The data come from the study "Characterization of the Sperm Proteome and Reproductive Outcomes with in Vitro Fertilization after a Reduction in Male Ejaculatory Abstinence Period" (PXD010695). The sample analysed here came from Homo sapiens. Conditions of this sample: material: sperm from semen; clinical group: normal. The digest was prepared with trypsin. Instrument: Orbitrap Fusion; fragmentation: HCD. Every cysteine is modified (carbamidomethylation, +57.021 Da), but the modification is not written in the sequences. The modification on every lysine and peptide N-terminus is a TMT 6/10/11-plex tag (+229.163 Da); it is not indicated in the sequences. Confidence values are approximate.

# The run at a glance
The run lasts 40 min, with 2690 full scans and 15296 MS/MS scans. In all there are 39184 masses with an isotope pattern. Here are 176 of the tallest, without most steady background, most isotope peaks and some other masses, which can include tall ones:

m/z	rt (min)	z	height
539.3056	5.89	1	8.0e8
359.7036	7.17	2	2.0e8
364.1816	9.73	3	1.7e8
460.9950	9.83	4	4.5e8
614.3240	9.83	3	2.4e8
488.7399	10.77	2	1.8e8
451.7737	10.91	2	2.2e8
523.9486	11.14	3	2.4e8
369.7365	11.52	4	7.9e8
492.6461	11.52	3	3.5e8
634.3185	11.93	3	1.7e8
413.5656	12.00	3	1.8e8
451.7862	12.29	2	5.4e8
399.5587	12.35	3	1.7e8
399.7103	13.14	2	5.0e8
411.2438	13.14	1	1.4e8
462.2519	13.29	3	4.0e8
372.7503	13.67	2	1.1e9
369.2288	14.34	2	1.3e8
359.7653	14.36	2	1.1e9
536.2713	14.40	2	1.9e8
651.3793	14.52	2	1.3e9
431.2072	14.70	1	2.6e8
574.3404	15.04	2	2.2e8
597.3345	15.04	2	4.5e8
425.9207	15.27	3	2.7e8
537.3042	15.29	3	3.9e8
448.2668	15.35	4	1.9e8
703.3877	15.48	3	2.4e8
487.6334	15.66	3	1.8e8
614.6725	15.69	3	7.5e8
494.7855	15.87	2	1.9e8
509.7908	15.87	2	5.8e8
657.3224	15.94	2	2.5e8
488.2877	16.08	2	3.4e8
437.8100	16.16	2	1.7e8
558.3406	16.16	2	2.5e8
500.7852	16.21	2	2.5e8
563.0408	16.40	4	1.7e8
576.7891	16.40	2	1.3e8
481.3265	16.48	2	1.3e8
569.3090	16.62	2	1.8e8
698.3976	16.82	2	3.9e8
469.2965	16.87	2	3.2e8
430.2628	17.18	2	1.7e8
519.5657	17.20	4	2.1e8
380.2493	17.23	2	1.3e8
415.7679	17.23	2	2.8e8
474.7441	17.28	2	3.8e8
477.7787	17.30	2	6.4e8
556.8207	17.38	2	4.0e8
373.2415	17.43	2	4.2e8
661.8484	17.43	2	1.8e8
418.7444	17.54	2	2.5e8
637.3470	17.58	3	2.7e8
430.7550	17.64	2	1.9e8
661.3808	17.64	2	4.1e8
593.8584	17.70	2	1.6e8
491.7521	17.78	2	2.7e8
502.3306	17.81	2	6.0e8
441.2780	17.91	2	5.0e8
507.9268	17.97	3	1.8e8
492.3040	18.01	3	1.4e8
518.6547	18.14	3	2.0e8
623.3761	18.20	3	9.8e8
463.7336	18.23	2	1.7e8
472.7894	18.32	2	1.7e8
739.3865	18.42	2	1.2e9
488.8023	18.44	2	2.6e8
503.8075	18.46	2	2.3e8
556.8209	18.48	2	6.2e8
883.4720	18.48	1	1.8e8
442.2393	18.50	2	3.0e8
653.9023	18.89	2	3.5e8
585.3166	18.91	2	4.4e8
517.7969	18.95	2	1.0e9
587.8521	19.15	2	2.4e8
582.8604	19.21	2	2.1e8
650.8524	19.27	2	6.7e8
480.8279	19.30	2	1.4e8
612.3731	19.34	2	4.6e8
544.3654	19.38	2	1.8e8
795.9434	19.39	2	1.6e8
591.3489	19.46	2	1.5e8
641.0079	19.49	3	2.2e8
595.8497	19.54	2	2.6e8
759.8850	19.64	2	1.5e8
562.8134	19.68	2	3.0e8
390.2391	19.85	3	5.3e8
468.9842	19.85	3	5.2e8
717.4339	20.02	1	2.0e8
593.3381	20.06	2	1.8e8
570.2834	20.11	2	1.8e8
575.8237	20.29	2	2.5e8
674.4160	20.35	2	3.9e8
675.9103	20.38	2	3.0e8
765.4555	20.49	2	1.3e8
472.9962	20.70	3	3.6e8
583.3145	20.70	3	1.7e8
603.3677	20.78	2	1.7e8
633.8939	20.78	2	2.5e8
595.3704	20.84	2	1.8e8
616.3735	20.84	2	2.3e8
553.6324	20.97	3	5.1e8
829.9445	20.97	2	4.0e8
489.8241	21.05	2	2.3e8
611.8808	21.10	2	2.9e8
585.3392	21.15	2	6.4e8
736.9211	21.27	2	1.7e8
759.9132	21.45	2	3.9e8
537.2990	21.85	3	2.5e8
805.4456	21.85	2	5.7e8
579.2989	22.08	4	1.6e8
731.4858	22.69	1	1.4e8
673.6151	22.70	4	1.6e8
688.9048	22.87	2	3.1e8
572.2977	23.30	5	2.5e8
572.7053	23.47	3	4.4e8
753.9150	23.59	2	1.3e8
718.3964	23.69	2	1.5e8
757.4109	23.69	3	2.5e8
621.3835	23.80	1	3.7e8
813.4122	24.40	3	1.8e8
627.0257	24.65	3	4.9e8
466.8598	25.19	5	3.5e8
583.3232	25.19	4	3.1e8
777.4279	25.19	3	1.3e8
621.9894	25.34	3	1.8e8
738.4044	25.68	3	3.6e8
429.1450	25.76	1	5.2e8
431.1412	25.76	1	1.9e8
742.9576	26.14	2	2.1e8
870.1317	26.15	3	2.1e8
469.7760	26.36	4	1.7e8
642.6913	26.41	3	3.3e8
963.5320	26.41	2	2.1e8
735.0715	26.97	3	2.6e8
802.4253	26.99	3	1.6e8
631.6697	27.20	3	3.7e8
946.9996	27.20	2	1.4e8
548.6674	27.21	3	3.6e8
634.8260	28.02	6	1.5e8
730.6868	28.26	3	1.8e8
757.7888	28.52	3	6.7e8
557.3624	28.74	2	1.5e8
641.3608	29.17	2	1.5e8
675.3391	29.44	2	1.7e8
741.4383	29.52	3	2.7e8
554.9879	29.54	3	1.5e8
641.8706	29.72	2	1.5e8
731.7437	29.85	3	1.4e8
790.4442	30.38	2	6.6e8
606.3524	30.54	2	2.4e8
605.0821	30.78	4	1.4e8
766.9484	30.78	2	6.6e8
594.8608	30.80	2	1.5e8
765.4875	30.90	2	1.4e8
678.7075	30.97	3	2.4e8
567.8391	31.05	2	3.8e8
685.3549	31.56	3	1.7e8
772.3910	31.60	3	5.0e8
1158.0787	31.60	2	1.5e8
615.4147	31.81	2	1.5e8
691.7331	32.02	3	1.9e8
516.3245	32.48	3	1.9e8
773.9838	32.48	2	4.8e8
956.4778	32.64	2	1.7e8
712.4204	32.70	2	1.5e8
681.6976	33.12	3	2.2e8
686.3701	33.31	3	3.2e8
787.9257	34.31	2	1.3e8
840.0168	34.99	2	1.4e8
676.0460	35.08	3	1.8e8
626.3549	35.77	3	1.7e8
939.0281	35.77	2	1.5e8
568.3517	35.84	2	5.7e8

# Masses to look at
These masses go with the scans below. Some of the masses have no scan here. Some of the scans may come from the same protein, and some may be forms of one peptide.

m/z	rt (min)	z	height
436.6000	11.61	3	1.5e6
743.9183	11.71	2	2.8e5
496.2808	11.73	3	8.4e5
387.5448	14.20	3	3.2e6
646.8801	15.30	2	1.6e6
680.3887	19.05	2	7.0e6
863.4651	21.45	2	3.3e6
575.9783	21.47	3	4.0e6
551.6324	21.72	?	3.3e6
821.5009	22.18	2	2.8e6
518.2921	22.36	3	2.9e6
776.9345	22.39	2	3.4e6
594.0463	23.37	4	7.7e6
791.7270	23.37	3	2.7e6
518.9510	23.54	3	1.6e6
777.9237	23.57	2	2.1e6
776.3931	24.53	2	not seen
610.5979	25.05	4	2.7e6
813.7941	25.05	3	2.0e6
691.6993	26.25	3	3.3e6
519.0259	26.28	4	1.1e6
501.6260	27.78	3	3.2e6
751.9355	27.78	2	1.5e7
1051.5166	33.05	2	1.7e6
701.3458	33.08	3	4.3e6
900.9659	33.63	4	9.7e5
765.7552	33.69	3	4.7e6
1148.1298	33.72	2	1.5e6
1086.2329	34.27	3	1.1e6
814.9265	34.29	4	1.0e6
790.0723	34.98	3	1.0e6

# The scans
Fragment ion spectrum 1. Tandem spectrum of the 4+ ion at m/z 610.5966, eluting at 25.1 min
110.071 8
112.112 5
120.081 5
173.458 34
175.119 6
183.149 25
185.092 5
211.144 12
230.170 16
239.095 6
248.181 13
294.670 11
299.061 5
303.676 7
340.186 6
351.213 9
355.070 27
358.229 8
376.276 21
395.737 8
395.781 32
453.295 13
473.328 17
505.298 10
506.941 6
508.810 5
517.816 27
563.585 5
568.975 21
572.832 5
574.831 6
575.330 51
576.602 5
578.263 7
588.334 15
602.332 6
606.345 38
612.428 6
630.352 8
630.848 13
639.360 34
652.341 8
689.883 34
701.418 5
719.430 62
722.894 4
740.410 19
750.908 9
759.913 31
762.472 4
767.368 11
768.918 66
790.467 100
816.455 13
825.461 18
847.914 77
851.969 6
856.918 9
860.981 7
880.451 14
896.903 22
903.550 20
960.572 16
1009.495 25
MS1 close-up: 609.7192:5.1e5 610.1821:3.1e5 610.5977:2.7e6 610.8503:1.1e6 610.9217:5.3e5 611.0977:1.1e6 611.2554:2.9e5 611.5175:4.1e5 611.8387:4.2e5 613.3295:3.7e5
Peak identities: 120.081 is Imm-F, 230.170 is whole tag, 358.229 is b(1)+, 376.276 is y(1)+, 395.781 is y(3)++, 453.295 is y(4)++, 505.298 is b(2)+, 508.810 is y(5)-H2O++, 517.816 is y(5)++, 575.330 is y(6)++, 588.334 is b(3)-H2O+, 606.345 is b(3)+, 630.352 is y(7)-H2O++, 630.848 is y(7)-NH3++, 639.360 is y(7)++, 689.883 is y(8)++, 701.418 is b(4)-H2O+, 719.430 is b(4)+, 740.410 is y(9)++, 759.913 is y(10)-H2O++, 762.472 is a(5)+, 768.918 is y(10)++, 790.467 is b(5)+, 816.455 is y(11)-H2O++, 825.461 is y(11)++, 851.969 is y(12)-H2O++, 860.981 is y(12)++, 903.550 is b(6)+, 960.572 is b(7)+
ID: QFTLALGTTQDEN[+0.9840]GKK (near certain)
Source protein: Sphingomyelin phosphodiesterase 4 (SMPD4, Q9NXE4)

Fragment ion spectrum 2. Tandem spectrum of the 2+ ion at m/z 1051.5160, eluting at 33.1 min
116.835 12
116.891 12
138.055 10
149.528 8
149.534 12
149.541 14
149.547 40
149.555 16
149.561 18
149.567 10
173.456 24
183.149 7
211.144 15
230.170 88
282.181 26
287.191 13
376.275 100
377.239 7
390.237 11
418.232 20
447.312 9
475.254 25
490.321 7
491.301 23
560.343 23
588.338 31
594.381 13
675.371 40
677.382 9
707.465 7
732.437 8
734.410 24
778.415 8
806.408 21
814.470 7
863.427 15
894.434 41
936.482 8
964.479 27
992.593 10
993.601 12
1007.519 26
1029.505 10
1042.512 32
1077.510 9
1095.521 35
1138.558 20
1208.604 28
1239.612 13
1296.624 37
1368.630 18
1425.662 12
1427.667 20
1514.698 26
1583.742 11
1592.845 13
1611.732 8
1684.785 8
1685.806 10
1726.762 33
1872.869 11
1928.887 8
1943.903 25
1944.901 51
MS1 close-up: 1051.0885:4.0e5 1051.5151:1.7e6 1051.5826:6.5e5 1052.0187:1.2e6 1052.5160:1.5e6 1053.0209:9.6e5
Peak identities: 230.170 is whole tag, 287.191 is b(1)+, 376.275 is y(1)+, 390.237 is a(2)+, 418.232 is b(2)+, 475.254 is b(3)+, 491.301 is y(2)+, 560.343 is a(4)+, 588.338 is b(4)+, 675.371 is b(5)+, 677.382 is y(3)+, 734.410 is y(4)+, 778.415 is a(6)+, 806.408 is b(6)+, 863.427 is b(7)+, 894.434 is y(5)+, 936.482 is a(8)+, 964.479 is b(8)+, 1007.519 is y(6)+, 1042.512 is precursor-H2O++, 1077.510 is b(9)-H2O+, 1095.521 is b(9)+, 1138.558 is y(7)+, 1208.604 is b(10)+, 1239.612 is y(8)+, 1296.624 is y(9)+, 1368.630 is b(11)+, 1425.662 is b(12)+, 1427.667 is y(10)+, 1514.698 is y(11)+, 1583.742 is a(13)+, 1611.732 is b(13)+, 1726.762 is b(14)+
ID: GMGLSMGTMICGWDK (near certain)
Source protein: Proteasome subunit beta type-5 (PSMB5, P28074)

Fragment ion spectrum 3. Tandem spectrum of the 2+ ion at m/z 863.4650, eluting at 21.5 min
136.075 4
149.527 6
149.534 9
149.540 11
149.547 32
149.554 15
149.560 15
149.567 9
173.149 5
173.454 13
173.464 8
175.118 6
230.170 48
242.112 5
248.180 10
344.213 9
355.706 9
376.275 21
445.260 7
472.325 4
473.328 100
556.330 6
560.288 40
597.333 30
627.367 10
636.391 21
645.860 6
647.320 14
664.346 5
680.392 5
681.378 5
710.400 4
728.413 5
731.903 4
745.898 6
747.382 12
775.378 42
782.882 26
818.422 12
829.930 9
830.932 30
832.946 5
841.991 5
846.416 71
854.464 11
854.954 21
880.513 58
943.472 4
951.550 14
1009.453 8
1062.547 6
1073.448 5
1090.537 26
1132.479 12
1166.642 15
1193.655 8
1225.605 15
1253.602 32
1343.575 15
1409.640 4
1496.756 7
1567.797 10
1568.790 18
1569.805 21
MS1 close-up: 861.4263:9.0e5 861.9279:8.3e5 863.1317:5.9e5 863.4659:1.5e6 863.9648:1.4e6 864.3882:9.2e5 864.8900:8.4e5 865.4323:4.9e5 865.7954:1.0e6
Peak identities: 136.075 is Imm-Y, 230.170 is whole tag, 344.213 is b(1)+, 376.275 is y(1)+, 445.260 is b(2)+, 473.328 is y(2)+, 560.288 is b(3)+, 636.391 is y(3)+, 647.320 is b(4)+, 747.382 is a(5)+, 775.378 is b(5)+, 818.422 is a(6)+, 846.416 is b(6)+, 854.464 is precursor-H2O++, 854.954 is precursor-NH3++, 880.513 is y(5)+, 943.472 is b(7)+, 951.550 is y(6)+, 1062.547 is a(8)+, 1090.537 is b(8)+, 1166.642 is y(8)+, 1225.605 is a(9)+, 1253.602 is b(9)+
ID: NTDSQAPFYPK (near certain)
Source protein: Uncharacterized protein SPEM3 (SPEM3, A0A1B0GUW6)

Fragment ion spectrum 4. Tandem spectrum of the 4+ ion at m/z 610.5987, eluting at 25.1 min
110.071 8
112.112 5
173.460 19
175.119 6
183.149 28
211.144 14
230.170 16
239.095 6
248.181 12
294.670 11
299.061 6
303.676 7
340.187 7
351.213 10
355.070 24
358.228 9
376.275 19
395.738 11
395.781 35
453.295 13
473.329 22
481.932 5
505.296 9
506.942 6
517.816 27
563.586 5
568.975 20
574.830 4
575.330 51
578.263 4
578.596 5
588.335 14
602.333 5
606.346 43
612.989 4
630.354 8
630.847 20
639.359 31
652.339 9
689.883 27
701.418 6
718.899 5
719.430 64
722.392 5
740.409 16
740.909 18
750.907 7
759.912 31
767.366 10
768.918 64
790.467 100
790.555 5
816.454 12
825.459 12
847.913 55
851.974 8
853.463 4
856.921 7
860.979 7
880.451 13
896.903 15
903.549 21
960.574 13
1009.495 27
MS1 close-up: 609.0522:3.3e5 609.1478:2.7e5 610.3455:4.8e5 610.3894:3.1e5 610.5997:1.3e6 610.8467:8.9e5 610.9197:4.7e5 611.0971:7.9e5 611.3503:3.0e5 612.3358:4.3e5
The same precursor as scan 1 and at about the same time. Recurring here: scan 1's y(5)++, y(6)++, y(7)++, y(8)++, y(9)++, y(10)++, y(11)++ and y(12)++.
Peak identities: 230.170 is whole tag, 358.228 is b(1)+, 376.275 is y(1)+, 395.781 is y(3)++, 453.295 is y(4)++, 505.296 is b(2)+, 517.816 is y(5)++, 575.330 is y(6)++, 588.335 is b(3)-H2O+, 606.346 is b(3)+, 630.354 is y(7)-H2O++, 630.847 is y(7)-NH3++, 639.359 is y(7)++, 689.883 is y(8)++, 701.418 is b(4)-H2O+, 719.430 is b(4)+, 740.409 is y(9)++, 740.909 is y(9)++ isotope, 759.912 is y(10)-H2O++, 768.918 is y(10)++, 790.467 is b(5)+, 790.555 is y(3)+, 816.454 is y(11)-H2O++, 825.459 is y(11)++, 851.974 is y(12)-H2O++, 860.979 is y(12)++, 903.549 is b(6)+, 960.574 is b(7)+
ID: QFTLALGTTQDEN[+0.9840]GKK (near certain)
Source protein: Sphingomyelin phosphodiesterase 4 (SMPD4, Q9NXE4)

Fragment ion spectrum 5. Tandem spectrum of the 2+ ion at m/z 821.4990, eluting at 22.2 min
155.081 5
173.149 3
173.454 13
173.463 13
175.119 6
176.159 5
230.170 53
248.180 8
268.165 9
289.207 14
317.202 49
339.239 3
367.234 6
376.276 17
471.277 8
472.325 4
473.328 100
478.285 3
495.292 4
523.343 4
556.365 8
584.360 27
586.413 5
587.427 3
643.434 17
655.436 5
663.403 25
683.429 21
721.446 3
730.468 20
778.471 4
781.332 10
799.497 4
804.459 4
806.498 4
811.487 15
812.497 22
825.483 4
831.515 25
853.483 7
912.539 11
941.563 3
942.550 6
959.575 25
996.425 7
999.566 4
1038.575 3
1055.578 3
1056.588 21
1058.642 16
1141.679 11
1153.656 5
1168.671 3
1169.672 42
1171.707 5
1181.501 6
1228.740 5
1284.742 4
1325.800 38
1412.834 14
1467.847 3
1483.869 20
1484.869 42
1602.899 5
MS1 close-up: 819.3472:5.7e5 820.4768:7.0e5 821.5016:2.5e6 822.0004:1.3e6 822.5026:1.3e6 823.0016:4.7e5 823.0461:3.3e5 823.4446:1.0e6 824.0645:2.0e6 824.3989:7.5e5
Peak identities: 155.081 is int. PG, 230.170 is whole tag, 268.165 is int. PGL, 289.207 is a(1)+, 317.202 is b(1)+, 367.234 is int. PGLV, 376.276 is y(1)+, 471.277 is b(3)+, 473.328 is y(2)+, 495.292 is int. PGLVQ, 556.365 is a(4)+, 584.360 is b(4)+, 586.413 is y(3)+, 643.434 is y(4)+, 655.436 is a(5)+, 663.403 is y(11)++, 683.429 is b(5)+, 730.468 is y(5)+, 811.487 is b(6)+, 812.497 is precursor-H2O++, 831.515 is y(6)+, 912.539 is b(7)+, 941.563 is y(7)-H2O+, 942.550 is y(7)-NH3+, 959.575 is y(7)+, 999.566 is b(8)+, 1038.575 is b(9)-H2O+, 1056.588 is b(9)+, 1058.642 is y(8)+, 1141.679 is a(10)+, 1169.672 is b(10)+, 1228.740 is y(10)+, 1325.800 is y(11)+
ID: SPGLVQTSGLPK (near certain)
Source protein: Uncharacterized protein SPEM3 (SPEM3, A0A1B0GUW6)

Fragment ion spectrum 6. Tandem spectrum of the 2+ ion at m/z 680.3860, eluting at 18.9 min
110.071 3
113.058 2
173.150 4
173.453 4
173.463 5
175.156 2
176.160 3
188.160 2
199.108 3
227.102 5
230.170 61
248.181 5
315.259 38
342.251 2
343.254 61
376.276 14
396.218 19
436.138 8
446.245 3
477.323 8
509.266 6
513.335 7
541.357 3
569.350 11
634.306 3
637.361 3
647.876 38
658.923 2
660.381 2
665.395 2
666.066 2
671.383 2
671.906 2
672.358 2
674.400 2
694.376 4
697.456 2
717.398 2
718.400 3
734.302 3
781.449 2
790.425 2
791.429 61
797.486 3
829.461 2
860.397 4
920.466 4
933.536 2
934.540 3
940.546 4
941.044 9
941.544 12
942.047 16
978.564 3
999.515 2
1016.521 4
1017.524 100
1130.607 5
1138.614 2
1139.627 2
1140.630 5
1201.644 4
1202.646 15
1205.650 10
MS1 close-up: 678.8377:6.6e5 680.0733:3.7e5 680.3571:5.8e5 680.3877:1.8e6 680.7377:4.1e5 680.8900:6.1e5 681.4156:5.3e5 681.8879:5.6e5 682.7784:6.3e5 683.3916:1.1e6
Peak identities: 199.108 is int. PE-CO, 227.102 is int. PE, 230.170 is whole tag, 315.259 is a(1)+, 343.254 is b(1)+, 376.276 is y(1)+, 396.218 is y(5)++, 477.323 is y(2)+, 509.266 is y(7)++, 541.357 is a(3)+, 569.350 is b(3)+, 671.383 is precursor-H2O++, 694.376 is y(4)+, 791.429 is y(5)+, 920.466 is y(6)+, 999.515 is y(7)-H2O+, 1017.524 is y(7)+
ID: IPEPGCTK (near certain)
Source protein: Small proline-rich protein 3 (SPRR3, Q9UBC9)

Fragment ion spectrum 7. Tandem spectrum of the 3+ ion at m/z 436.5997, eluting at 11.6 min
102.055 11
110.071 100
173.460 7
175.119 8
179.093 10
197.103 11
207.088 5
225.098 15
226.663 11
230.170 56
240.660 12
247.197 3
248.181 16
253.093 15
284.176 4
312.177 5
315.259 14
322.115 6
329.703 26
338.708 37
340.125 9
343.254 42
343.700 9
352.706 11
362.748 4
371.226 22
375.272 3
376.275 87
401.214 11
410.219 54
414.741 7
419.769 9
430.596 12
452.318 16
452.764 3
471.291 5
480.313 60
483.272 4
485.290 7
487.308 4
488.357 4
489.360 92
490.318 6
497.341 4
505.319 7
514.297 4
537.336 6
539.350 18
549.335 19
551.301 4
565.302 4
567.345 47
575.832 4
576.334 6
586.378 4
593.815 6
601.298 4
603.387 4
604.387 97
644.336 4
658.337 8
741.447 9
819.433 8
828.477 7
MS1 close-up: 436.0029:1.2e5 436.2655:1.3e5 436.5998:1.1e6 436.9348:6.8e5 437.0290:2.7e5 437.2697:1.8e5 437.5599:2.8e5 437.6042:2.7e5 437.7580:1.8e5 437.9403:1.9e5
Peak identities: 110.071 is Imm-H, 197.103 is int. HS-CO, 207.088 is int. HS-H2O, 225.098 is int. HS, 230.170 is whole tag, 240.660 is b(2)++, 253.093 is int. HD, 284.176 is b(3)++, 315.259 is a(1)+, 322.115 is int. SHD-H2O, 340.125 is int. SHD, 343.254 is b(1)+, 343.700 is b(4)-H2O++, 352.706 is b(4)++, 371.226 is y(4)++, 376.275 is y(1)+, 401.214 is b(5)-H2O++, 410.219 is b(5)++, 414.741 is y(5)++, 430.596 is precursor-H2O+++, 452.318 is a(2)+, 480.313 is b(2)+, 483.272 is y(6)++, 489.360 is y(2)+, 539.350 is a(3)+, 549.335 is b(3)-H2O+, 567.345 is b(3)+, 586.378 is y(3)-H2O+, 604.387 is y(3)+, 741.447 is y(4)+, 819.433 is b(5)+, 828.477 is y(5)+
ID: LHSHDIK (near certain)
Source protein: Stromal cell-derived factor 2-like protein 1 (SDF2L1, Q9HCN8)

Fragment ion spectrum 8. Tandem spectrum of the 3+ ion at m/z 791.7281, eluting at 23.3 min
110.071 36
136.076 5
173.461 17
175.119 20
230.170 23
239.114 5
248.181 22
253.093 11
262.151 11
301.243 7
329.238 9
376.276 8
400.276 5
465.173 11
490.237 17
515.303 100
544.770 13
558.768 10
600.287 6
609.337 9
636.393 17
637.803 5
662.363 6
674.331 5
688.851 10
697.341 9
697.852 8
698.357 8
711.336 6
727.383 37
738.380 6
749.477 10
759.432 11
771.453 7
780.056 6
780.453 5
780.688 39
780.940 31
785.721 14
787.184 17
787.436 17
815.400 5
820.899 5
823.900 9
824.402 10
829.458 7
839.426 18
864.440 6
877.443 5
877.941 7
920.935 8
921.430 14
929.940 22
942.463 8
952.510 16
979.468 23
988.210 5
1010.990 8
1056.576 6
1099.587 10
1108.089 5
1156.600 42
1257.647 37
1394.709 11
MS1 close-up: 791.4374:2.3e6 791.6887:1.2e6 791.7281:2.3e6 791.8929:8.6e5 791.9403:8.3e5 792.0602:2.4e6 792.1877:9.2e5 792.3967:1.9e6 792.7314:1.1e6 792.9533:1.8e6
Peak identities: 110.071 is Imm-H, 136.076 is Imm-Y, 175.119 is y(1)+, 230.170 is whole tag, 239.114 is int. HT, 253.093 is int. DH, 301.243 is a(1)+, 329.238 is b(1)+, 400.276 is b(2)+, 465.173 is int. DPDH, 490.237 is b(7)++, 515.303 is b(3)+, 558.768 is b(8)++, 600.287 is b(9)-H2O++, 609.337 is y(5)+, 637.803 is b(10)++, 688.851 is y(12)-H2O++, 697.852 is y(12)++, 698.357 is y(12)++ isotope, 711.336 is b(11)++, 727.383 is b(5)+, 738.380 is y(6)+, 785.721 is precursor-H2O+++, 823.900 is y(14)++, 824.402 is y(14)++ isotope, 839.426 is y(7)+, 864.440 is b(6)+, 920.935 is y(16)-H2O++, 921.430 is y(16)-NH3++, 929.940 is y(16)++, 952.510 is y(8)+, 979.468 is b(7)+, 1099.587 is y(9)+, 1156.600 is y(10)+, 1257.647 is y(11)+, 1394.709 is y(12)+
ID: VADPDHDHTGFLTEYVATR (near certain)
Source protein: Mitogen-activated protein kinase 1 (MAPK1, P28482)

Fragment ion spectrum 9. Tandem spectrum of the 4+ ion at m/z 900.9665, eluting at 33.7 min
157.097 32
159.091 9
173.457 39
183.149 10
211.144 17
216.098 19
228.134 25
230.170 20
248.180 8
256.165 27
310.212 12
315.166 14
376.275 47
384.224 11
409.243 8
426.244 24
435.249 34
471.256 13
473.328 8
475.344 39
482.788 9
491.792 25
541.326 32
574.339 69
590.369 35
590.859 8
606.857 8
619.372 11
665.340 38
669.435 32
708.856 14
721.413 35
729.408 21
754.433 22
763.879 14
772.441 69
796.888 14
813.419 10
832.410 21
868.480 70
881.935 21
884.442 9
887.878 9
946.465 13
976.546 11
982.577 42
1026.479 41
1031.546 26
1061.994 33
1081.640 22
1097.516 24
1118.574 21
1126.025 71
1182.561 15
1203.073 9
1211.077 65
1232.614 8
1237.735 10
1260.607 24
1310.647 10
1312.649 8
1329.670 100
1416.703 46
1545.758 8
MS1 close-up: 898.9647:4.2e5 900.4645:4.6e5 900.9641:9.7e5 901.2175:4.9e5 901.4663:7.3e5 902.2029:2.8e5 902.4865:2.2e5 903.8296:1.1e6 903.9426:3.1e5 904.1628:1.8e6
Peak identities: 228.134 is int. GLG, 230.170 is whole tag, 256.165 is int. VVG, 310.212 is int. PLV, 384.224 is y(4)-NH3++, 409.243 is int. PTPL, 574.339 is b(4)+, 669.435 is y(3)+, 754.433 is b(6)-H2O+, 772.441 is b(6)+, 796.888 is y(10)++, 832.410 is y(11)++, 881.935 is y(12)++, 946.465 is y(13)++, 982.577 is b(8)+, 1026.479 is y(14)++, 1061.994 is y(15)++, 1081.640 is b(9)+, 1097.516 is y(16)++, 1126.025 is y(17)++, 1182.561 is y(18)++, 1211.077 is y(19)++, 1237.735 is b(11)+, 1260.607 is y(20)++
ID: SGTVPTPLVVGLGAACEVAQQEMEYDHKR (near certain)
Source protein: Cysteine desulfurase (NFS1, Q9Y697)

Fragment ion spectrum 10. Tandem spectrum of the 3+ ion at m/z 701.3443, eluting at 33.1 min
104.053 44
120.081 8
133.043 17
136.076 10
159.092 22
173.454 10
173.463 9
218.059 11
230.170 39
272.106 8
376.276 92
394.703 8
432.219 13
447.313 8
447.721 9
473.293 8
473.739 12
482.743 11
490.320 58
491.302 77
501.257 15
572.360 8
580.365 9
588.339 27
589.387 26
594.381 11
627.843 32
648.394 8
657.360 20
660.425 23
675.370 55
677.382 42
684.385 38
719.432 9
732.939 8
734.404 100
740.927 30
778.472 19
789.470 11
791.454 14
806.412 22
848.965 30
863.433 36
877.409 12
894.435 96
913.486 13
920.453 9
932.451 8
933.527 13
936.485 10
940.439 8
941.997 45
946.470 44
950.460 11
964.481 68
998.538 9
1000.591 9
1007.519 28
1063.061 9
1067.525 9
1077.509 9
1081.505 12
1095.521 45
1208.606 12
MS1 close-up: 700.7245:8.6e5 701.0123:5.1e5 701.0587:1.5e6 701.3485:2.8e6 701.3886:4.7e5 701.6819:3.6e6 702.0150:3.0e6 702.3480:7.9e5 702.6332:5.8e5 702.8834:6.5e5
The same neutral mass as scan 2, in a different charge state and at about the same time. The peaks in common include that scan's b(9)+, b(10)+, y(1)+, y(2)+, y(3)+, y(4)+, y(5)+ and y(6)+.
Peak identities: 104.053 is Imm-M, 133.043 is Imm-C(cam), 159.092 is Imm-W, 218.059 is int. CG, 230.170 is whole tag, 376.276 is y(1)+, 447.721 is y(5)++, 473.293 is y(2)-H2O+, 491.302 is y(2)+, 588.339 is b(4)+, 657.360 is b(5)-H2O+, 675.370 is b(5)+, 677.382 is y(3)+, 734.404 is y(4)+, 806.412 is b(6)+, 863.433 is b(7)+, 877.409 is y(5)-NH3+, 894.435 is y(5)+, 936.485 is a(8)+, 946.470 is b(8)-H2O+, 964.481 is b(8)+, 1007.519 is y(6)+, 1067.525 is a(9)+, 1077.509 is b(9)-H2O+, 1095.521 is b(9)+, 1208.606 is b(10)+
ID: GMGLSMGTMICGWDK (very likely)
Source protein: Proteasome subunit beta type-5 (PSMB5, P28074)

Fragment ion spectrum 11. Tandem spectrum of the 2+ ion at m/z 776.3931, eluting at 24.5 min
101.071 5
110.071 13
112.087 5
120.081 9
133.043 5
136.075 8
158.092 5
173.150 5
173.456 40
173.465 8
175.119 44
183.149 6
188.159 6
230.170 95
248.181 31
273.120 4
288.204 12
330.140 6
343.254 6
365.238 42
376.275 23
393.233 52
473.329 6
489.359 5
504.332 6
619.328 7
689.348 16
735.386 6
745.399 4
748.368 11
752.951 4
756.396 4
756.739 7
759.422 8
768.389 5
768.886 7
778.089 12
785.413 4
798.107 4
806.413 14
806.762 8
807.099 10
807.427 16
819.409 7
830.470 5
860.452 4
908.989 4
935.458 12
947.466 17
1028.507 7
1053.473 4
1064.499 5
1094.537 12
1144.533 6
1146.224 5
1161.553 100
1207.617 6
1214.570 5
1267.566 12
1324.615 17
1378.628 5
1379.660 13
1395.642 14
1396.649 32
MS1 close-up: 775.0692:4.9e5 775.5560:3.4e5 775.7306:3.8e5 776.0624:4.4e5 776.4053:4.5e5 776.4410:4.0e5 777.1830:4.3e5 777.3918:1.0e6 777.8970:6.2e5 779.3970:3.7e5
Peak identities: no ion series assigned
ID: no peptide assigned

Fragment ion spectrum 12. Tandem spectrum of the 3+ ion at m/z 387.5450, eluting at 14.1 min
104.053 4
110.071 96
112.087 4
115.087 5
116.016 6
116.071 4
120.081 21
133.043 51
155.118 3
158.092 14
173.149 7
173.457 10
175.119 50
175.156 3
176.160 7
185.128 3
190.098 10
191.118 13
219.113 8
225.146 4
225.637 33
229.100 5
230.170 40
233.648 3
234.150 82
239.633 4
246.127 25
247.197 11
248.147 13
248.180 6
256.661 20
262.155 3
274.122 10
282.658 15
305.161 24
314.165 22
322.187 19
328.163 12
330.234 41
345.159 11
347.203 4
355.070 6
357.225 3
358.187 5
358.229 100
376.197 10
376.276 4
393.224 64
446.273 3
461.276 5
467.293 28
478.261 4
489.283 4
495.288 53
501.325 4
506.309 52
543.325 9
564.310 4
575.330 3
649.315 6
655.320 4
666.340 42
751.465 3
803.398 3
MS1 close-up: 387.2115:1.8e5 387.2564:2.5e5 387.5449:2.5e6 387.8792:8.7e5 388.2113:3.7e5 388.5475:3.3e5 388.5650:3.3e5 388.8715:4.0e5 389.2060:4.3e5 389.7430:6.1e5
Peak identities: 110.071 is Imm-H, 112.087 is Imm-R-NH3, 120.081 is Imm-F, 133.043 is Imm-C(cam), 158.092 is y(1)-NH3+, 175.119 is y(1)+, 185.128 is int. LA, 191.118 is int. AF-CO, 219.113 is int. AF, 230.170 is whole tag, 239.633 is b(2)-NH3++, 246.127 is int. CL-CO, 248.147 is b(2)++, 274.122 is int. CL, 305.161 is y(2)-NH3+, 322.187 is y(2)+, 328.163 is b(3)++, 330.234 is a(1)+, 345.159 is int. CLA, 358.229 is b(1)+, 376.197 is y(3)-NH3+, 393.224 is y(3)+, 467.293 is a(2)+, 478.261 is b(2)-NH3+, 489.283 is y(4)-NH3+, 495.288 is b(2)+, 506.309 is y(4)+, 649.315 is y(5)-NH3+, 655.320 is b(3)+, 666.340 is y(5)+, 803.398 is y(6)+
ID: QHCLAFR (near certain)
Source protein: Ubiquitin-protein ligase E3C (UBE3C, Q15386)

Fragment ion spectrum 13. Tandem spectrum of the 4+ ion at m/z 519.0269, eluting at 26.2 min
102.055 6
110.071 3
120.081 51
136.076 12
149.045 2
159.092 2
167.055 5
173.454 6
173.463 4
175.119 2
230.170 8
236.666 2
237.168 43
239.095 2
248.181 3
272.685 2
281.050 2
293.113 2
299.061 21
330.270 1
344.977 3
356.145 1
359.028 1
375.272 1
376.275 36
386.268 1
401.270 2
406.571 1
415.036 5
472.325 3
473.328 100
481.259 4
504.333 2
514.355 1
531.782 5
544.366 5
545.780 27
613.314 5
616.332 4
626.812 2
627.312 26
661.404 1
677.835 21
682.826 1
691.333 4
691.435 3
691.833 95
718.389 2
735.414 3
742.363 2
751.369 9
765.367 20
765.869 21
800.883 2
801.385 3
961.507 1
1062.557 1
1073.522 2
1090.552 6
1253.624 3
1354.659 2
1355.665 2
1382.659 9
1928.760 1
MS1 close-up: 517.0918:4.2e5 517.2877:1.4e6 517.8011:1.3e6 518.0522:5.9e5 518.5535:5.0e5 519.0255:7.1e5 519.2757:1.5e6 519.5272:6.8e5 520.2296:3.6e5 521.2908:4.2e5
Peak identities: 102.055 is Imm-E, 120.081 is Imm-F, 136.076 is Imm-Y, 159.092 is Imm-W, 230.170 is whole tag, 237.168 is y(2)++, 272.685 is y(3)++, 293.113 is int. EY, 356.145 is int. PEE, 376.275 is y(1)+, 386.268 is b(1)+, 473.328 is y(2)+, 481.259 is b(5)++, 544.366 is y(3)+, 545.780 is b(6)++, 627.312 is b(7)++, 682.826 is b(8)-H2O++, 691.435 is y(4)+, 691.833 is b(8)++, 718.389 is b(3)-NH3+, 735.414 is b(3)+, 742.363 is y(10)-H2O++, 751.369 is y(10)++, 765.367 is b(9)++, 765.869 is b(9)++ isotope, 800.883 is b(10)++, 801.385 is b(10)++ isotope, 961.507 is b(5)+, 1062.557 is a(6)+, 1073.522 is b(6)-NH3+, 1090.552 is b(6)+, 1253.624 is b(7)+, 1354.659 is a(8)+, 1355.665 is a(8)+ isotope, 1382.659 is b(8)+
ID: RWYPEEYEFAPK (near certain)
Source protein: Oligoribonuclease, mitochondrial (REXO2, Q9Y3B8)

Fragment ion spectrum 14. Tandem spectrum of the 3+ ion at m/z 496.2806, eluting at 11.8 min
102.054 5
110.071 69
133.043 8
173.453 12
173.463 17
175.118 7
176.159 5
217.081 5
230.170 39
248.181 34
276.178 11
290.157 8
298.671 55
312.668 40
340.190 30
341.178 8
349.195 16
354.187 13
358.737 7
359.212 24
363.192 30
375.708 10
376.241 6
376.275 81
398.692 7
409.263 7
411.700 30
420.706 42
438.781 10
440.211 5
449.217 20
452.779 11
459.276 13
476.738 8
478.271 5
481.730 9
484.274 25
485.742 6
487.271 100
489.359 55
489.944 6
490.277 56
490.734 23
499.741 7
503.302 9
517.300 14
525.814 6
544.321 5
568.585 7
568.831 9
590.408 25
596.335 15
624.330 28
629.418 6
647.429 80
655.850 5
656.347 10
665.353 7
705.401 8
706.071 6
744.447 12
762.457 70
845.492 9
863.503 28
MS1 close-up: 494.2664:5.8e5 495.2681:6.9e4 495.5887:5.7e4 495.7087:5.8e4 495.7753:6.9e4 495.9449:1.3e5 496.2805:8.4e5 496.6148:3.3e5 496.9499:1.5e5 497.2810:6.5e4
Peak identities: 102.054 is Imm-E, 110.071 is Imm-H, 217.081 is int. TD, 230.170 is whole tag, 312.668 is b(3)++, 354.187 is b(4)-H2O++, 359.212 is b(1)+, 363.192 is b(4)++, 376.275 is y(1)+, 411.700 is b(5)-H2O++, 420.706 is b(5)++, 440.211 is b(6)-H2O++, 449.217 is b(6)++, 459.276 is a(2)+, 487.271 is b(2)+, 489.359 is y(2)+, 490.277 is precursor-H2O+++, 490.734 is b(7)-H2O++, 499.741 is b(7)++, 590.408 is y(3)+, 596.335 is a(3)+, 624.330 is b(3)+, 629.418 is y(4)-H2O+, 647.429 is y(4)+, 744.447 is y(5)-H2O+, 762.457 is y(5)+, 845.492 is y(6)-H2O+, 863.503 is y(6)+
ID: EQHTDGTLK (near certain)
Source protein: Isoform 2 of Rho guanine nucleotide exchange factor 12 (ARHGEF12, Q9NZN5-2) (or a close relative)

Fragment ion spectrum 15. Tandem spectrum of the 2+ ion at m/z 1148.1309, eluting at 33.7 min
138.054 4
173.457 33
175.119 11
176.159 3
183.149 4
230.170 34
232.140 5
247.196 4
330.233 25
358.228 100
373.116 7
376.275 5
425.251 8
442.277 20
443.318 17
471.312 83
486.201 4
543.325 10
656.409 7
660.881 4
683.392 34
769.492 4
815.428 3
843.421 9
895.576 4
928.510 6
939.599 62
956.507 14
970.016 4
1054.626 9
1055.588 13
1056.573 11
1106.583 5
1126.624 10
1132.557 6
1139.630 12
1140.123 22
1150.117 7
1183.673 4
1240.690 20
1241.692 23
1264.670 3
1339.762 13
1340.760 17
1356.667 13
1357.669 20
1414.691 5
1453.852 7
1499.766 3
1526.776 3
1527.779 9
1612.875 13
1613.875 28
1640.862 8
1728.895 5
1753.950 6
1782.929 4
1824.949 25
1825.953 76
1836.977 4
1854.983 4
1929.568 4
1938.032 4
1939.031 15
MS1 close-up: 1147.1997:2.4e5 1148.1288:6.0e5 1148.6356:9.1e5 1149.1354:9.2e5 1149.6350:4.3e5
Peak identities: 175.119 is y(1)+, 230.170 is whole tag, 232.140 is y(2)+, 330.233 is a(1)+, 358.228 is b(1)+, 373.116 is int. PDC, 425.251 is y(4)-NH3+, 442.277 is y(4)+, 443.318 is a(2)+, 471.312 is b(2)+, 486.201 is int. LPDC, 543.325 is y(5)+, 656.409 is y(6)+, 683.392 is b(4)+, 769.492 is y(7)+, 815.428 is a(5)+, 843.421 is b(5)+, 928.510 is a(6)+, 939.599 is y(9)+, 956.507 is b(6)+, 1054.626 is y(10)+, 1183.673 is y(11)+, 1240.690 is y(12)+, 1241.692 is y(12)+ isotope, 1339.762 is y(13)+, 1340.760 is y(13)+ isotope, 1356.667 is b(10)+, 1357.669 is b(10)+ isotope, 1526.776 is b(12)+, 1612.875 is y(15)+, 1824.949 is y(17)+, 1836.977 is b(15)-NH3+, 1938.032 is y(18)+
ID: QLPDCIVGEDGLILTPLGR (near certain)
Source protein: Sphingomyelin phosphodiesterase 4 (SMPD4, Q9NXE4)

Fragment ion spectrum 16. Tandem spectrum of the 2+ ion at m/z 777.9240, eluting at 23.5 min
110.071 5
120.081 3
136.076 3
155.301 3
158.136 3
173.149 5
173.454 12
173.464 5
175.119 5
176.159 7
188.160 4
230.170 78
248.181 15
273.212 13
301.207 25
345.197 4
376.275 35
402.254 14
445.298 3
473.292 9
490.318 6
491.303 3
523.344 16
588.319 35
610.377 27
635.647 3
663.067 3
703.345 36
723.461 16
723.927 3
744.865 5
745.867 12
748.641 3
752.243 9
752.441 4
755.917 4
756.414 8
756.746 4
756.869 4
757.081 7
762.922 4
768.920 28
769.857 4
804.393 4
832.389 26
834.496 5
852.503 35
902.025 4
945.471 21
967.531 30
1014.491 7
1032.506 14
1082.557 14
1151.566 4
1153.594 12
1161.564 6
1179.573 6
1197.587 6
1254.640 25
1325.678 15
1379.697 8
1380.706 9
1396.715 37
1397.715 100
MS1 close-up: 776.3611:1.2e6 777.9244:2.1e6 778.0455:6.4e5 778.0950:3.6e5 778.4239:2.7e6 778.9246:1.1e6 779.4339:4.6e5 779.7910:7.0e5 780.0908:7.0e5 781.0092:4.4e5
Peak identities: 120.081 is Imm-F, 230.170 is whole tag, 273.212 is a(1)+, 301.207 is b(1)+, 376.275 is y(1)+, 402.254 is b(2)+, 445.298 is a(3)+, 473.292 is b(3)+, 523.344 is y(2)+, 588.319 is b(4)+, 610.377 is y(3)+, 703.345 is b(5)+, 723.461 is y(4)+, 768.920 is precursor-H2O++, 804.393 is a(6)+, 832.389 is b(6)+, 834.496 is y(5)-H2O+, 852.503 is y(5)+, 945.471 is b(7)+, 967.531 is y(6)+, 1014.491 is b(8)-H2O+, 1032.506 is b(8)+, 1082.557 is y(7)+, 1153.594 is y(8)+, 1161.564 is b(9)-H2O+, 1179.573 is b(9)+, 1254.640 is y(9)+
ID: ATADDELSFK (near certain)
Source protein: Growth factor receptor-bound protein 2 (GRB2, P62993)

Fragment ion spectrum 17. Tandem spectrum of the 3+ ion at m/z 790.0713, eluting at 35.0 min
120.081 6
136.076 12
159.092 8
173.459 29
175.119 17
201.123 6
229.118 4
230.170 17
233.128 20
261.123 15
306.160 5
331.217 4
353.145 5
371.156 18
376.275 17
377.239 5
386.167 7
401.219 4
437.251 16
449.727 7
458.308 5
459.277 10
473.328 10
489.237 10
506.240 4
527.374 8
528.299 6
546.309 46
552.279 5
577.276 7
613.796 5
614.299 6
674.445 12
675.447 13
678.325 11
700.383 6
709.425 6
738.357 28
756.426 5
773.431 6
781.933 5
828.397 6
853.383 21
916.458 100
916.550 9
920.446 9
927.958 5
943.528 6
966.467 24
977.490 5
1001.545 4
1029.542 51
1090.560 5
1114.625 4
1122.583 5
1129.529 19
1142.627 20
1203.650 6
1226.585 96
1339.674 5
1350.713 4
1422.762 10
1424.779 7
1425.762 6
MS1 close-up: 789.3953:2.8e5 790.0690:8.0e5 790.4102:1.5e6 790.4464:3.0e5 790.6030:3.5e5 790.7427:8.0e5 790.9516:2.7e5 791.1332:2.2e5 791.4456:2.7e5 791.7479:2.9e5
Peak identities: 136.076 is Imm-Y, 159.092 is Imm-W, 175.119 is y(1)+, 201.123 is int. DL-CO, 229.118 is int. DL, 230.170 is whole tag, 233.128 is int. PY-CO, 261.123 is int. PY, 331.217 is b(1)+, 371.156 is int. PGTD, 437.251 is y(3)+, 459.277 is b(2)+, 489.237 is int. PYLD, 528.299 is b(3)-H2O+, 546.309 is b(3)+, 552.279 is y(4)+, 613.796 is y(9)++, 614.299 is y(9)++ isotope, 700.383 is b(5)+, 738.357 is y(5)+, 853.383 is y(6)+, 916.458 is b(7)+, 966.467 is y(7)+, 1001.545 is a(8)+, 1029.542 is b(8)+, 1114.625 is a(9)+, 1129.529 is y(8)+, 1142.627 is b(9)+, 1226.585 is y(9)+, 1339.674 is y(10)+
ID: TQSPGTDLLPYLDWDYVR (near certain)
Source protein: Protein Shroom1 (SHROOM1, Q2M3G4)

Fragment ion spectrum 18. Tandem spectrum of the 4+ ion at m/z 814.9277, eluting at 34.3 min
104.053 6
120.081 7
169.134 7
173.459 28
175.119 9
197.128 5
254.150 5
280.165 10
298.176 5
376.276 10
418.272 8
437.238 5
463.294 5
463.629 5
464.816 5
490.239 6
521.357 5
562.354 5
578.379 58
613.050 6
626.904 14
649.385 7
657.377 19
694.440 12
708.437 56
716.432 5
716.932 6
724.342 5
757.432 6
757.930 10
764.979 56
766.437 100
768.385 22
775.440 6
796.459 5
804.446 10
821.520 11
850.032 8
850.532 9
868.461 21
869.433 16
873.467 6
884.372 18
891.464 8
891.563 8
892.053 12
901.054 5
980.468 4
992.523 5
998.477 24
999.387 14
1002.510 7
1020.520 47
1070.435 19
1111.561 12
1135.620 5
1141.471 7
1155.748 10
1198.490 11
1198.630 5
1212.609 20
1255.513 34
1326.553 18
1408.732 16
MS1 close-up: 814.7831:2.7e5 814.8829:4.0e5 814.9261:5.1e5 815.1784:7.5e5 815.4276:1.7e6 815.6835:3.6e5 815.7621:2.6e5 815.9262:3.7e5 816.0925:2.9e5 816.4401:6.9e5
Peak identities: 104.053 is Imm-M, 120.081 is Imm-F, 175.119 is y(1)+, 464.816 is b(4)++, 490.239 is y(3)+, 521.357 is b(5)++, 578.379 is b(6)++, 626.904 is b(7)++, 708.437 is b(8)++, 724.342 is y(5)+, 764.979 is b(9)++, 821.520 is b(10)++, 850.032 is b(11)++, 850.532 is b(11)++ isotope, 884.372 is y(6)+, 1070.435 is y(8)+, 1141.471 is y(9)+, 1155.748 is b(6)+, 1198.490 is y(10)+, 1255.513 is y(11)+, 1326.553 is y(12)+
ID: KVIEINPYLLGTMAGGAADCSFWER (near certain)
Source protein: Proteasome subunit beta type-5 (PSMB5, P28074)

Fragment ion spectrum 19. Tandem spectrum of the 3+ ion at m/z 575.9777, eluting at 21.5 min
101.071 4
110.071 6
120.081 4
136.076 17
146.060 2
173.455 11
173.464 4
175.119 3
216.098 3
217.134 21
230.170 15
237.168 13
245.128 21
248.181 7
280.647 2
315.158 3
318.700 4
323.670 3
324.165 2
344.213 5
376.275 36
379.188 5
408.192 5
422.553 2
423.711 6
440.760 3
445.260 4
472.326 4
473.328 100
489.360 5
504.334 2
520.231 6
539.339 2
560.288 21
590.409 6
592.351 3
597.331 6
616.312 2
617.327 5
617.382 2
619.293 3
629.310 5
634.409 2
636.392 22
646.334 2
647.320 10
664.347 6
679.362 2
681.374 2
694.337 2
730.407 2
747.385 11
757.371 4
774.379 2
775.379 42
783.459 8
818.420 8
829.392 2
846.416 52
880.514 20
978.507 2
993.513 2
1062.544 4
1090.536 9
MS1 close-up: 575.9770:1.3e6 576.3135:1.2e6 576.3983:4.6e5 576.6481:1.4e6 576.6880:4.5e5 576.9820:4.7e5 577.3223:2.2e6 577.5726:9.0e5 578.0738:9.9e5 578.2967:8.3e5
The same neutral mass as scan 3, in a different charge state and at about the same time. Shared peaks include scan 3's b(4)+, b(5)+, b(6)+, b(8)+, y(1)+, y(2)+, y(3)+ and y(5)+.
Peak identities: 101.071 is Imm-Q, 120.081 is Imm-F, 136.076 is Imm-Y, 216.098 is int. SQ, 217.134 is int. PF-CO, 230.170 is whole tag, 237.168 is y(2)++, 245.128 is int. PF, 318.700 is y(3)++, 344.213 is b(1)+, 376.275 is y(1)+, 408.192 is int. PFY, 440.760 is y(5)++, 445.260 is b(2)+, 473.328 is y(2)+, 560.288 is b(3)+, 629.310 is b(4)-H2O+, 636.392 is y(3)+, 647.320 is b(4)+, 747.385 is a(5)+, 757.371 is b(5)-H2O+, 775.379 is b(5)+, 783.459 is y(4)+, 818.420 is a(6)+, 829.392 is b(6)-NH3+, 846.416 is b(6)+, 880.514 is y(5)+, 1062.544 is a(8)+, 1090.536 is b(8)+
ID: NTDSQAPFYPK (near certain)
Source protein: Uncharacterized protein SPEM3 (SPEM3, A0A1B0GUW6)

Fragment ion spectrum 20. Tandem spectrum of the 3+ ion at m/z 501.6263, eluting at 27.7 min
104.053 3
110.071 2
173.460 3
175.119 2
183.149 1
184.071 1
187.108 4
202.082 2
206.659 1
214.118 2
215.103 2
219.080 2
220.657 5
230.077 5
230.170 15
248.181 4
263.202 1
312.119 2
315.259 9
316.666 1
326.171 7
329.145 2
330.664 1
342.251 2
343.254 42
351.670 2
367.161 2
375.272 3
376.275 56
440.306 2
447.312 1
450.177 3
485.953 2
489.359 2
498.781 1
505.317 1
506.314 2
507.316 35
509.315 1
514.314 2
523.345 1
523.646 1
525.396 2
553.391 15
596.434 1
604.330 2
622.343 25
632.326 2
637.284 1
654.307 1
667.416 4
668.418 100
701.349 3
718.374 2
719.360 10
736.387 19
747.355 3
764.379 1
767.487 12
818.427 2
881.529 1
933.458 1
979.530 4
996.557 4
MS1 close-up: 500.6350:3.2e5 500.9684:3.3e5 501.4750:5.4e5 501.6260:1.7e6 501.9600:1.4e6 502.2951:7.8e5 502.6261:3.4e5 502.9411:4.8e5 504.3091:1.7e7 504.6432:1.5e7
Peak identities: 104.053 is Imm-M, 187.108 is int. DV-CO, 202.082 is int. ND-CO, 214.118 is int. VN, 215.103 is int. DV, 230.077 is int. ND, 230.170 is whole tag, 315.259 is a(1)+, 326.171 is int. PLD, 329.145 is int. DVN, 343.254 is b(1)+, 376.275 is y(1)+, 440.306 is b(2)+, 507.316 is y(2)+, 525.396 is a(3)+, 553.391 is b(3)+, 604.330 is y(3)-H2O+, 622.343 is y(3)+, 654.307 is int. PLDVND, 668.418 is b(4)+, 718.374 is y(4)-H2O+, 719.360 is y(4)-NH3+, 736.387 is y(4)+, 767.487 is b(5)+, 818.427 is y(5)-NH3+, 881.529 is b(6)+, 933.458 is y(6)-NH3+, 979.530 is b(7)-NH3+, 996.557 is b(7)+
ID: IPLDVNDMK (near certain)
Source protein: Cysteine desulfurase (NFS1, Q9Y697)

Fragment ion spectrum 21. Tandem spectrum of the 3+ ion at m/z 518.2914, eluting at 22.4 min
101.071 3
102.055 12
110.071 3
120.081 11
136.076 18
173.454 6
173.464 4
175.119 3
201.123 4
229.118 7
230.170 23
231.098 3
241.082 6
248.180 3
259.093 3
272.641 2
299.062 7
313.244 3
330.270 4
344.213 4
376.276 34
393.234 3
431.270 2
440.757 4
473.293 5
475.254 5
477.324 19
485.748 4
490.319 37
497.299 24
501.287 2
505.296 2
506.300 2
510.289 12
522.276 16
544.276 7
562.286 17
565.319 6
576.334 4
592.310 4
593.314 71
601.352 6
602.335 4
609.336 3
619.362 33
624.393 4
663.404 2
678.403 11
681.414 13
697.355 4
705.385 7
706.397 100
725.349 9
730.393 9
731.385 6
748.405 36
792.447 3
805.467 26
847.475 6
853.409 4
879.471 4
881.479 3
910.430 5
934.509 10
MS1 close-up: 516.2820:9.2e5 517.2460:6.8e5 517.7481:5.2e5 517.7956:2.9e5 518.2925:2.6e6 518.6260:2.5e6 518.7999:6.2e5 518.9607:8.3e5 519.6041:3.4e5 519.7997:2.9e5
Peak identities: 102.055 is Imm-E, 136.076 is Imm-Y, 201.123 is int. VE-CO, 229.118 is int. VE, 230.170 is whole tag, 231.098 is int. EE-CO, 241.082 is int. EE-H2O, 259.093 is int. EE, 376.276 is y(1)+, 393.234 is b(1)+, 473.293 is y(2)-NH3+, 490.319 is y(2)+, 522.276 is b(2)+, 565.319 is a(3)+, 593.314 is b(3)+, 601.352 is y(3)-H2O+, 602.335 is y(3)-NH3+, 619.362 is y(3)+, 678.403 is a(4)+, 706.397 is b(4)+, 730.393 is y(4)-H2O+, 731.385 is y(4)-NH3+, 748.405 is y(4)+, 805.467 is b(5)+, 847.475 is y(5)+, 934.509 is b(6)+
ID: YEAIVEENK (near certain)
Source protein: c-Myc-binding protein (MYCBP, Q99417)

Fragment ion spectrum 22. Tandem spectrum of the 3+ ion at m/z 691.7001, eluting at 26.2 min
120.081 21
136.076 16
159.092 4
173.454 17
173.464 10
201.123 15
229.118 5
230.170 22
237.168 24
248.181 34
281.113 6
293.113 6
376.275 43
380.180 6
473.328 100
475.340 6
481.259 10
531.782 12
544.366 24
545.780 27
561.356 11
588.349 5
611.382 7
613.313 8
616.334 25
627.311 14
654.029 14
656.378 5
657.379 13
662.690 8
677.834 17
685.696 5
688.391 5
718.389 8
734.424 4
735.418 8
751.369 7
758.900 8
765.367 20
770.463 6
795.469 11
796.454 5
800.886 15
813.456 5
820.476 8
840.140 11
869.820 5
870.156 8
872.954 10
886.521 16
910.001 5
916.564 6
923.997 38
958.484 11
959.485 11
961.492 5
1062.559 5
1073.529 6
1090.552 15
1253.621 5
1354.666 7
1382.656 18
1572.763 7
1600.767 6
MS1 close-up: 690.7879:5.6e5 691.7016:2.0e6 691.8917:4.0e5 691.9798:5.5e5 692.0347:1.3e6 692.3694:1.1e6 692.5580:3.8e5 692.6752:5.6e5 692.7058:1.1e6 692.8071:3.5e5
The same neutral mass as scan 13, in a different charge state and at about the same time. The peaks in common include scan 13's b(8)+, b(9)++, b(10)++, y(1)+, y(2)+, y(2)++, y(3)+ and y(10)++.
Peak identities: 120.081 is Imm-F, 136.076 is Imm-Y, 159.092 is Imm-W, 230.170 is whole tag, 237.168 is y(2)++, 293.113 is int. EY, 376.275 is y(1)+, 473.328 is y(2)+, 481.259 is b(5)++, 544.366 is y(3)+, 545.780 is b(6)++, 627.311 is b(7)++, 685.696 is precursor-H2O+++, 718.389 is b(3)-NH3+, 735.418 is b(3)+, 751.369 is y(10)++, 765.367 is b(9)++, 800.886 is b(10)++, 820.476 is y(5)+, 1062.559 is a(6)+, 1073.529 is b(6)-NH3+, 1090.552 is b(6)+, 1253.621 is b(7)+, 1354.666 is a(8)+, 1382.656 is b(8)+, 1572.763 is a(10)+, 1600.767 is b(10)+
ID: RWYPEEYEFAPK (near certain)
Source protein: Oligoribonuclease, mitochondrial (REXO2, Q9Y3B8)

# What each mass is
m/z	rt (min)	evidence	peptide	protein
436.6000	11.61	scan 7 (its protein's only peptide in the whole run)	LHSHDIK	SDF2L1 (rests on one peptide)
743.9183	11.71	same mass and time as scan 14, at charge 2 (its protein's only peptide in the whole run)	EQHTDGTLK	ARHGEF12 (or a close relative) (rests on one peptide)
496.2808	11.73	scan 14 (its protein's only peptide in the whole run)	EQHTDGTLK	ARHGEF12 (or a close relative) (rests on one peptide)
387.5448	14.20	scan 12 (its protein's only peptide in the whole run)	QHCLAFR	UBE3C (rests on one peptide)
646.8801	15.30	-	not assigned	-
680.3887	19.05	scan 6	IPEPGCTK	SPRR3
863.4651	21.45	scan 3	NTDSQAPFYPK	SPEM3
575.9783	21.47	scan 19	NTDSQAPFYPK	SPEM3
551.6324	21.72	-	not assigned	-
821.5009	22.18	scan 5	SPGLVQTSGLPK	SPEM3
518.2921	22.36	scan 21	YEAIVEENK	MYCBP
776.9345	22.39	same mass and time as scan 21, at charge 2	YEAIVEENK	MYCBP
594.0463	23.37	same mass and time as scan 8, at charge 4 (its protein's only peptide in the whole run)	VADPDHDHTGFLTEYVATR	MAPK1 (rests on one peptide)
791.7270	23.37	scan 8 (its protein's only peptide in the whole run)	VADPDHDHTGFLTEYVATR	MAPK1 (rests on one peptide)
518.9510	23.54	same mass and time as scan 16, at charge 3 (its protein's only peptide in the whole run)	ATADDELSFK	GRB2 (rests on one peptide)
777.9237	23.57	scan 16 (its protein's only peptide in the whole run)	ATADDELSFK	GRB2 (rests on one peptide)
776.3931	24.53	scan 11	not assigned	-
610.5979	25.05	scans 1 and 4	QFTLALGTTQDEN[+0.9840]GKK	SMPD4
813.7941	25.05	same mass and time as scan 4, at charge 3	QFTLALGTTQDEN[+0.9840]GKK	SMPD4
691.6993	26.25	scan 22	RWYPEEYEFAPK	REXO2
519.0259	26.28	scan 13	RWYPEEYEFAPK	REXO2
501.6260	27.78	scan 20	IPLDVNDMK	NFS1
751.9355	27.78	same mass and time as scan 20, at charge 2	IPLDVNDMK	NFS1
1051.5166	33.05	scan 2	GMGLSMGTMICGWDK	PSMB5
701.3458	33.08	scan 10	GMGLSMGTMICGWDK	PSMB5
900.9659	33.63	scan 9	SGTVPTPLVVGLGAACEVAQQEMEYDHKR	NFS1
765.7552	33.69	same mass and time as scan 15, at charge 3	QLPDCIVGEDGLILTPLGR	SMPD4
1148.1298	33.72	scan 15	QLPDCIVGEDGLILTPLGR	SMPD4
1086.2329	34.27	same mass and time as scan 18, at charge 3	KVIEINPYLLGTMAGGAADCSFWER	PSMB5
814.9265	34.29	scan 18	KVIEINPYLLGTMAGGAADCSFWER	PSMB5
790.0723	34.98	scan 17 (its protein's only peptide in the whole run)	TQSPGTDLLPYLDWDYVR	SHROOM1 (rests on one peptide)

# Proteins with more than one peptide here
- Scans 1, 4 and 15: 2 peptides of Sphingomyelin phosphodiesterase 4 (SMPD4, Q9NXE4). These scans cover residues 678-712 of its 866 residues.
- Scans 2, 10 and 18: 2 peptides of Proteasome subunit beta type-5 (PSMB5, P28074). These scans cover residues 92-116 and 151-165 of its 263 residues.
- Scans 3, 5 and 19: 2 peptides of Uncharacterized protein SPEM3 (SPEM3, A0A1B0GUW6). These scans cover residues 552-562 and 893-904 of its 1196 residues.
- Scans 9 and 20: 2 peptides of Cysteine desulfurase (NFS1, Q9Y697). These scans cover residues 240-248 and 293-321 of its 457 residues.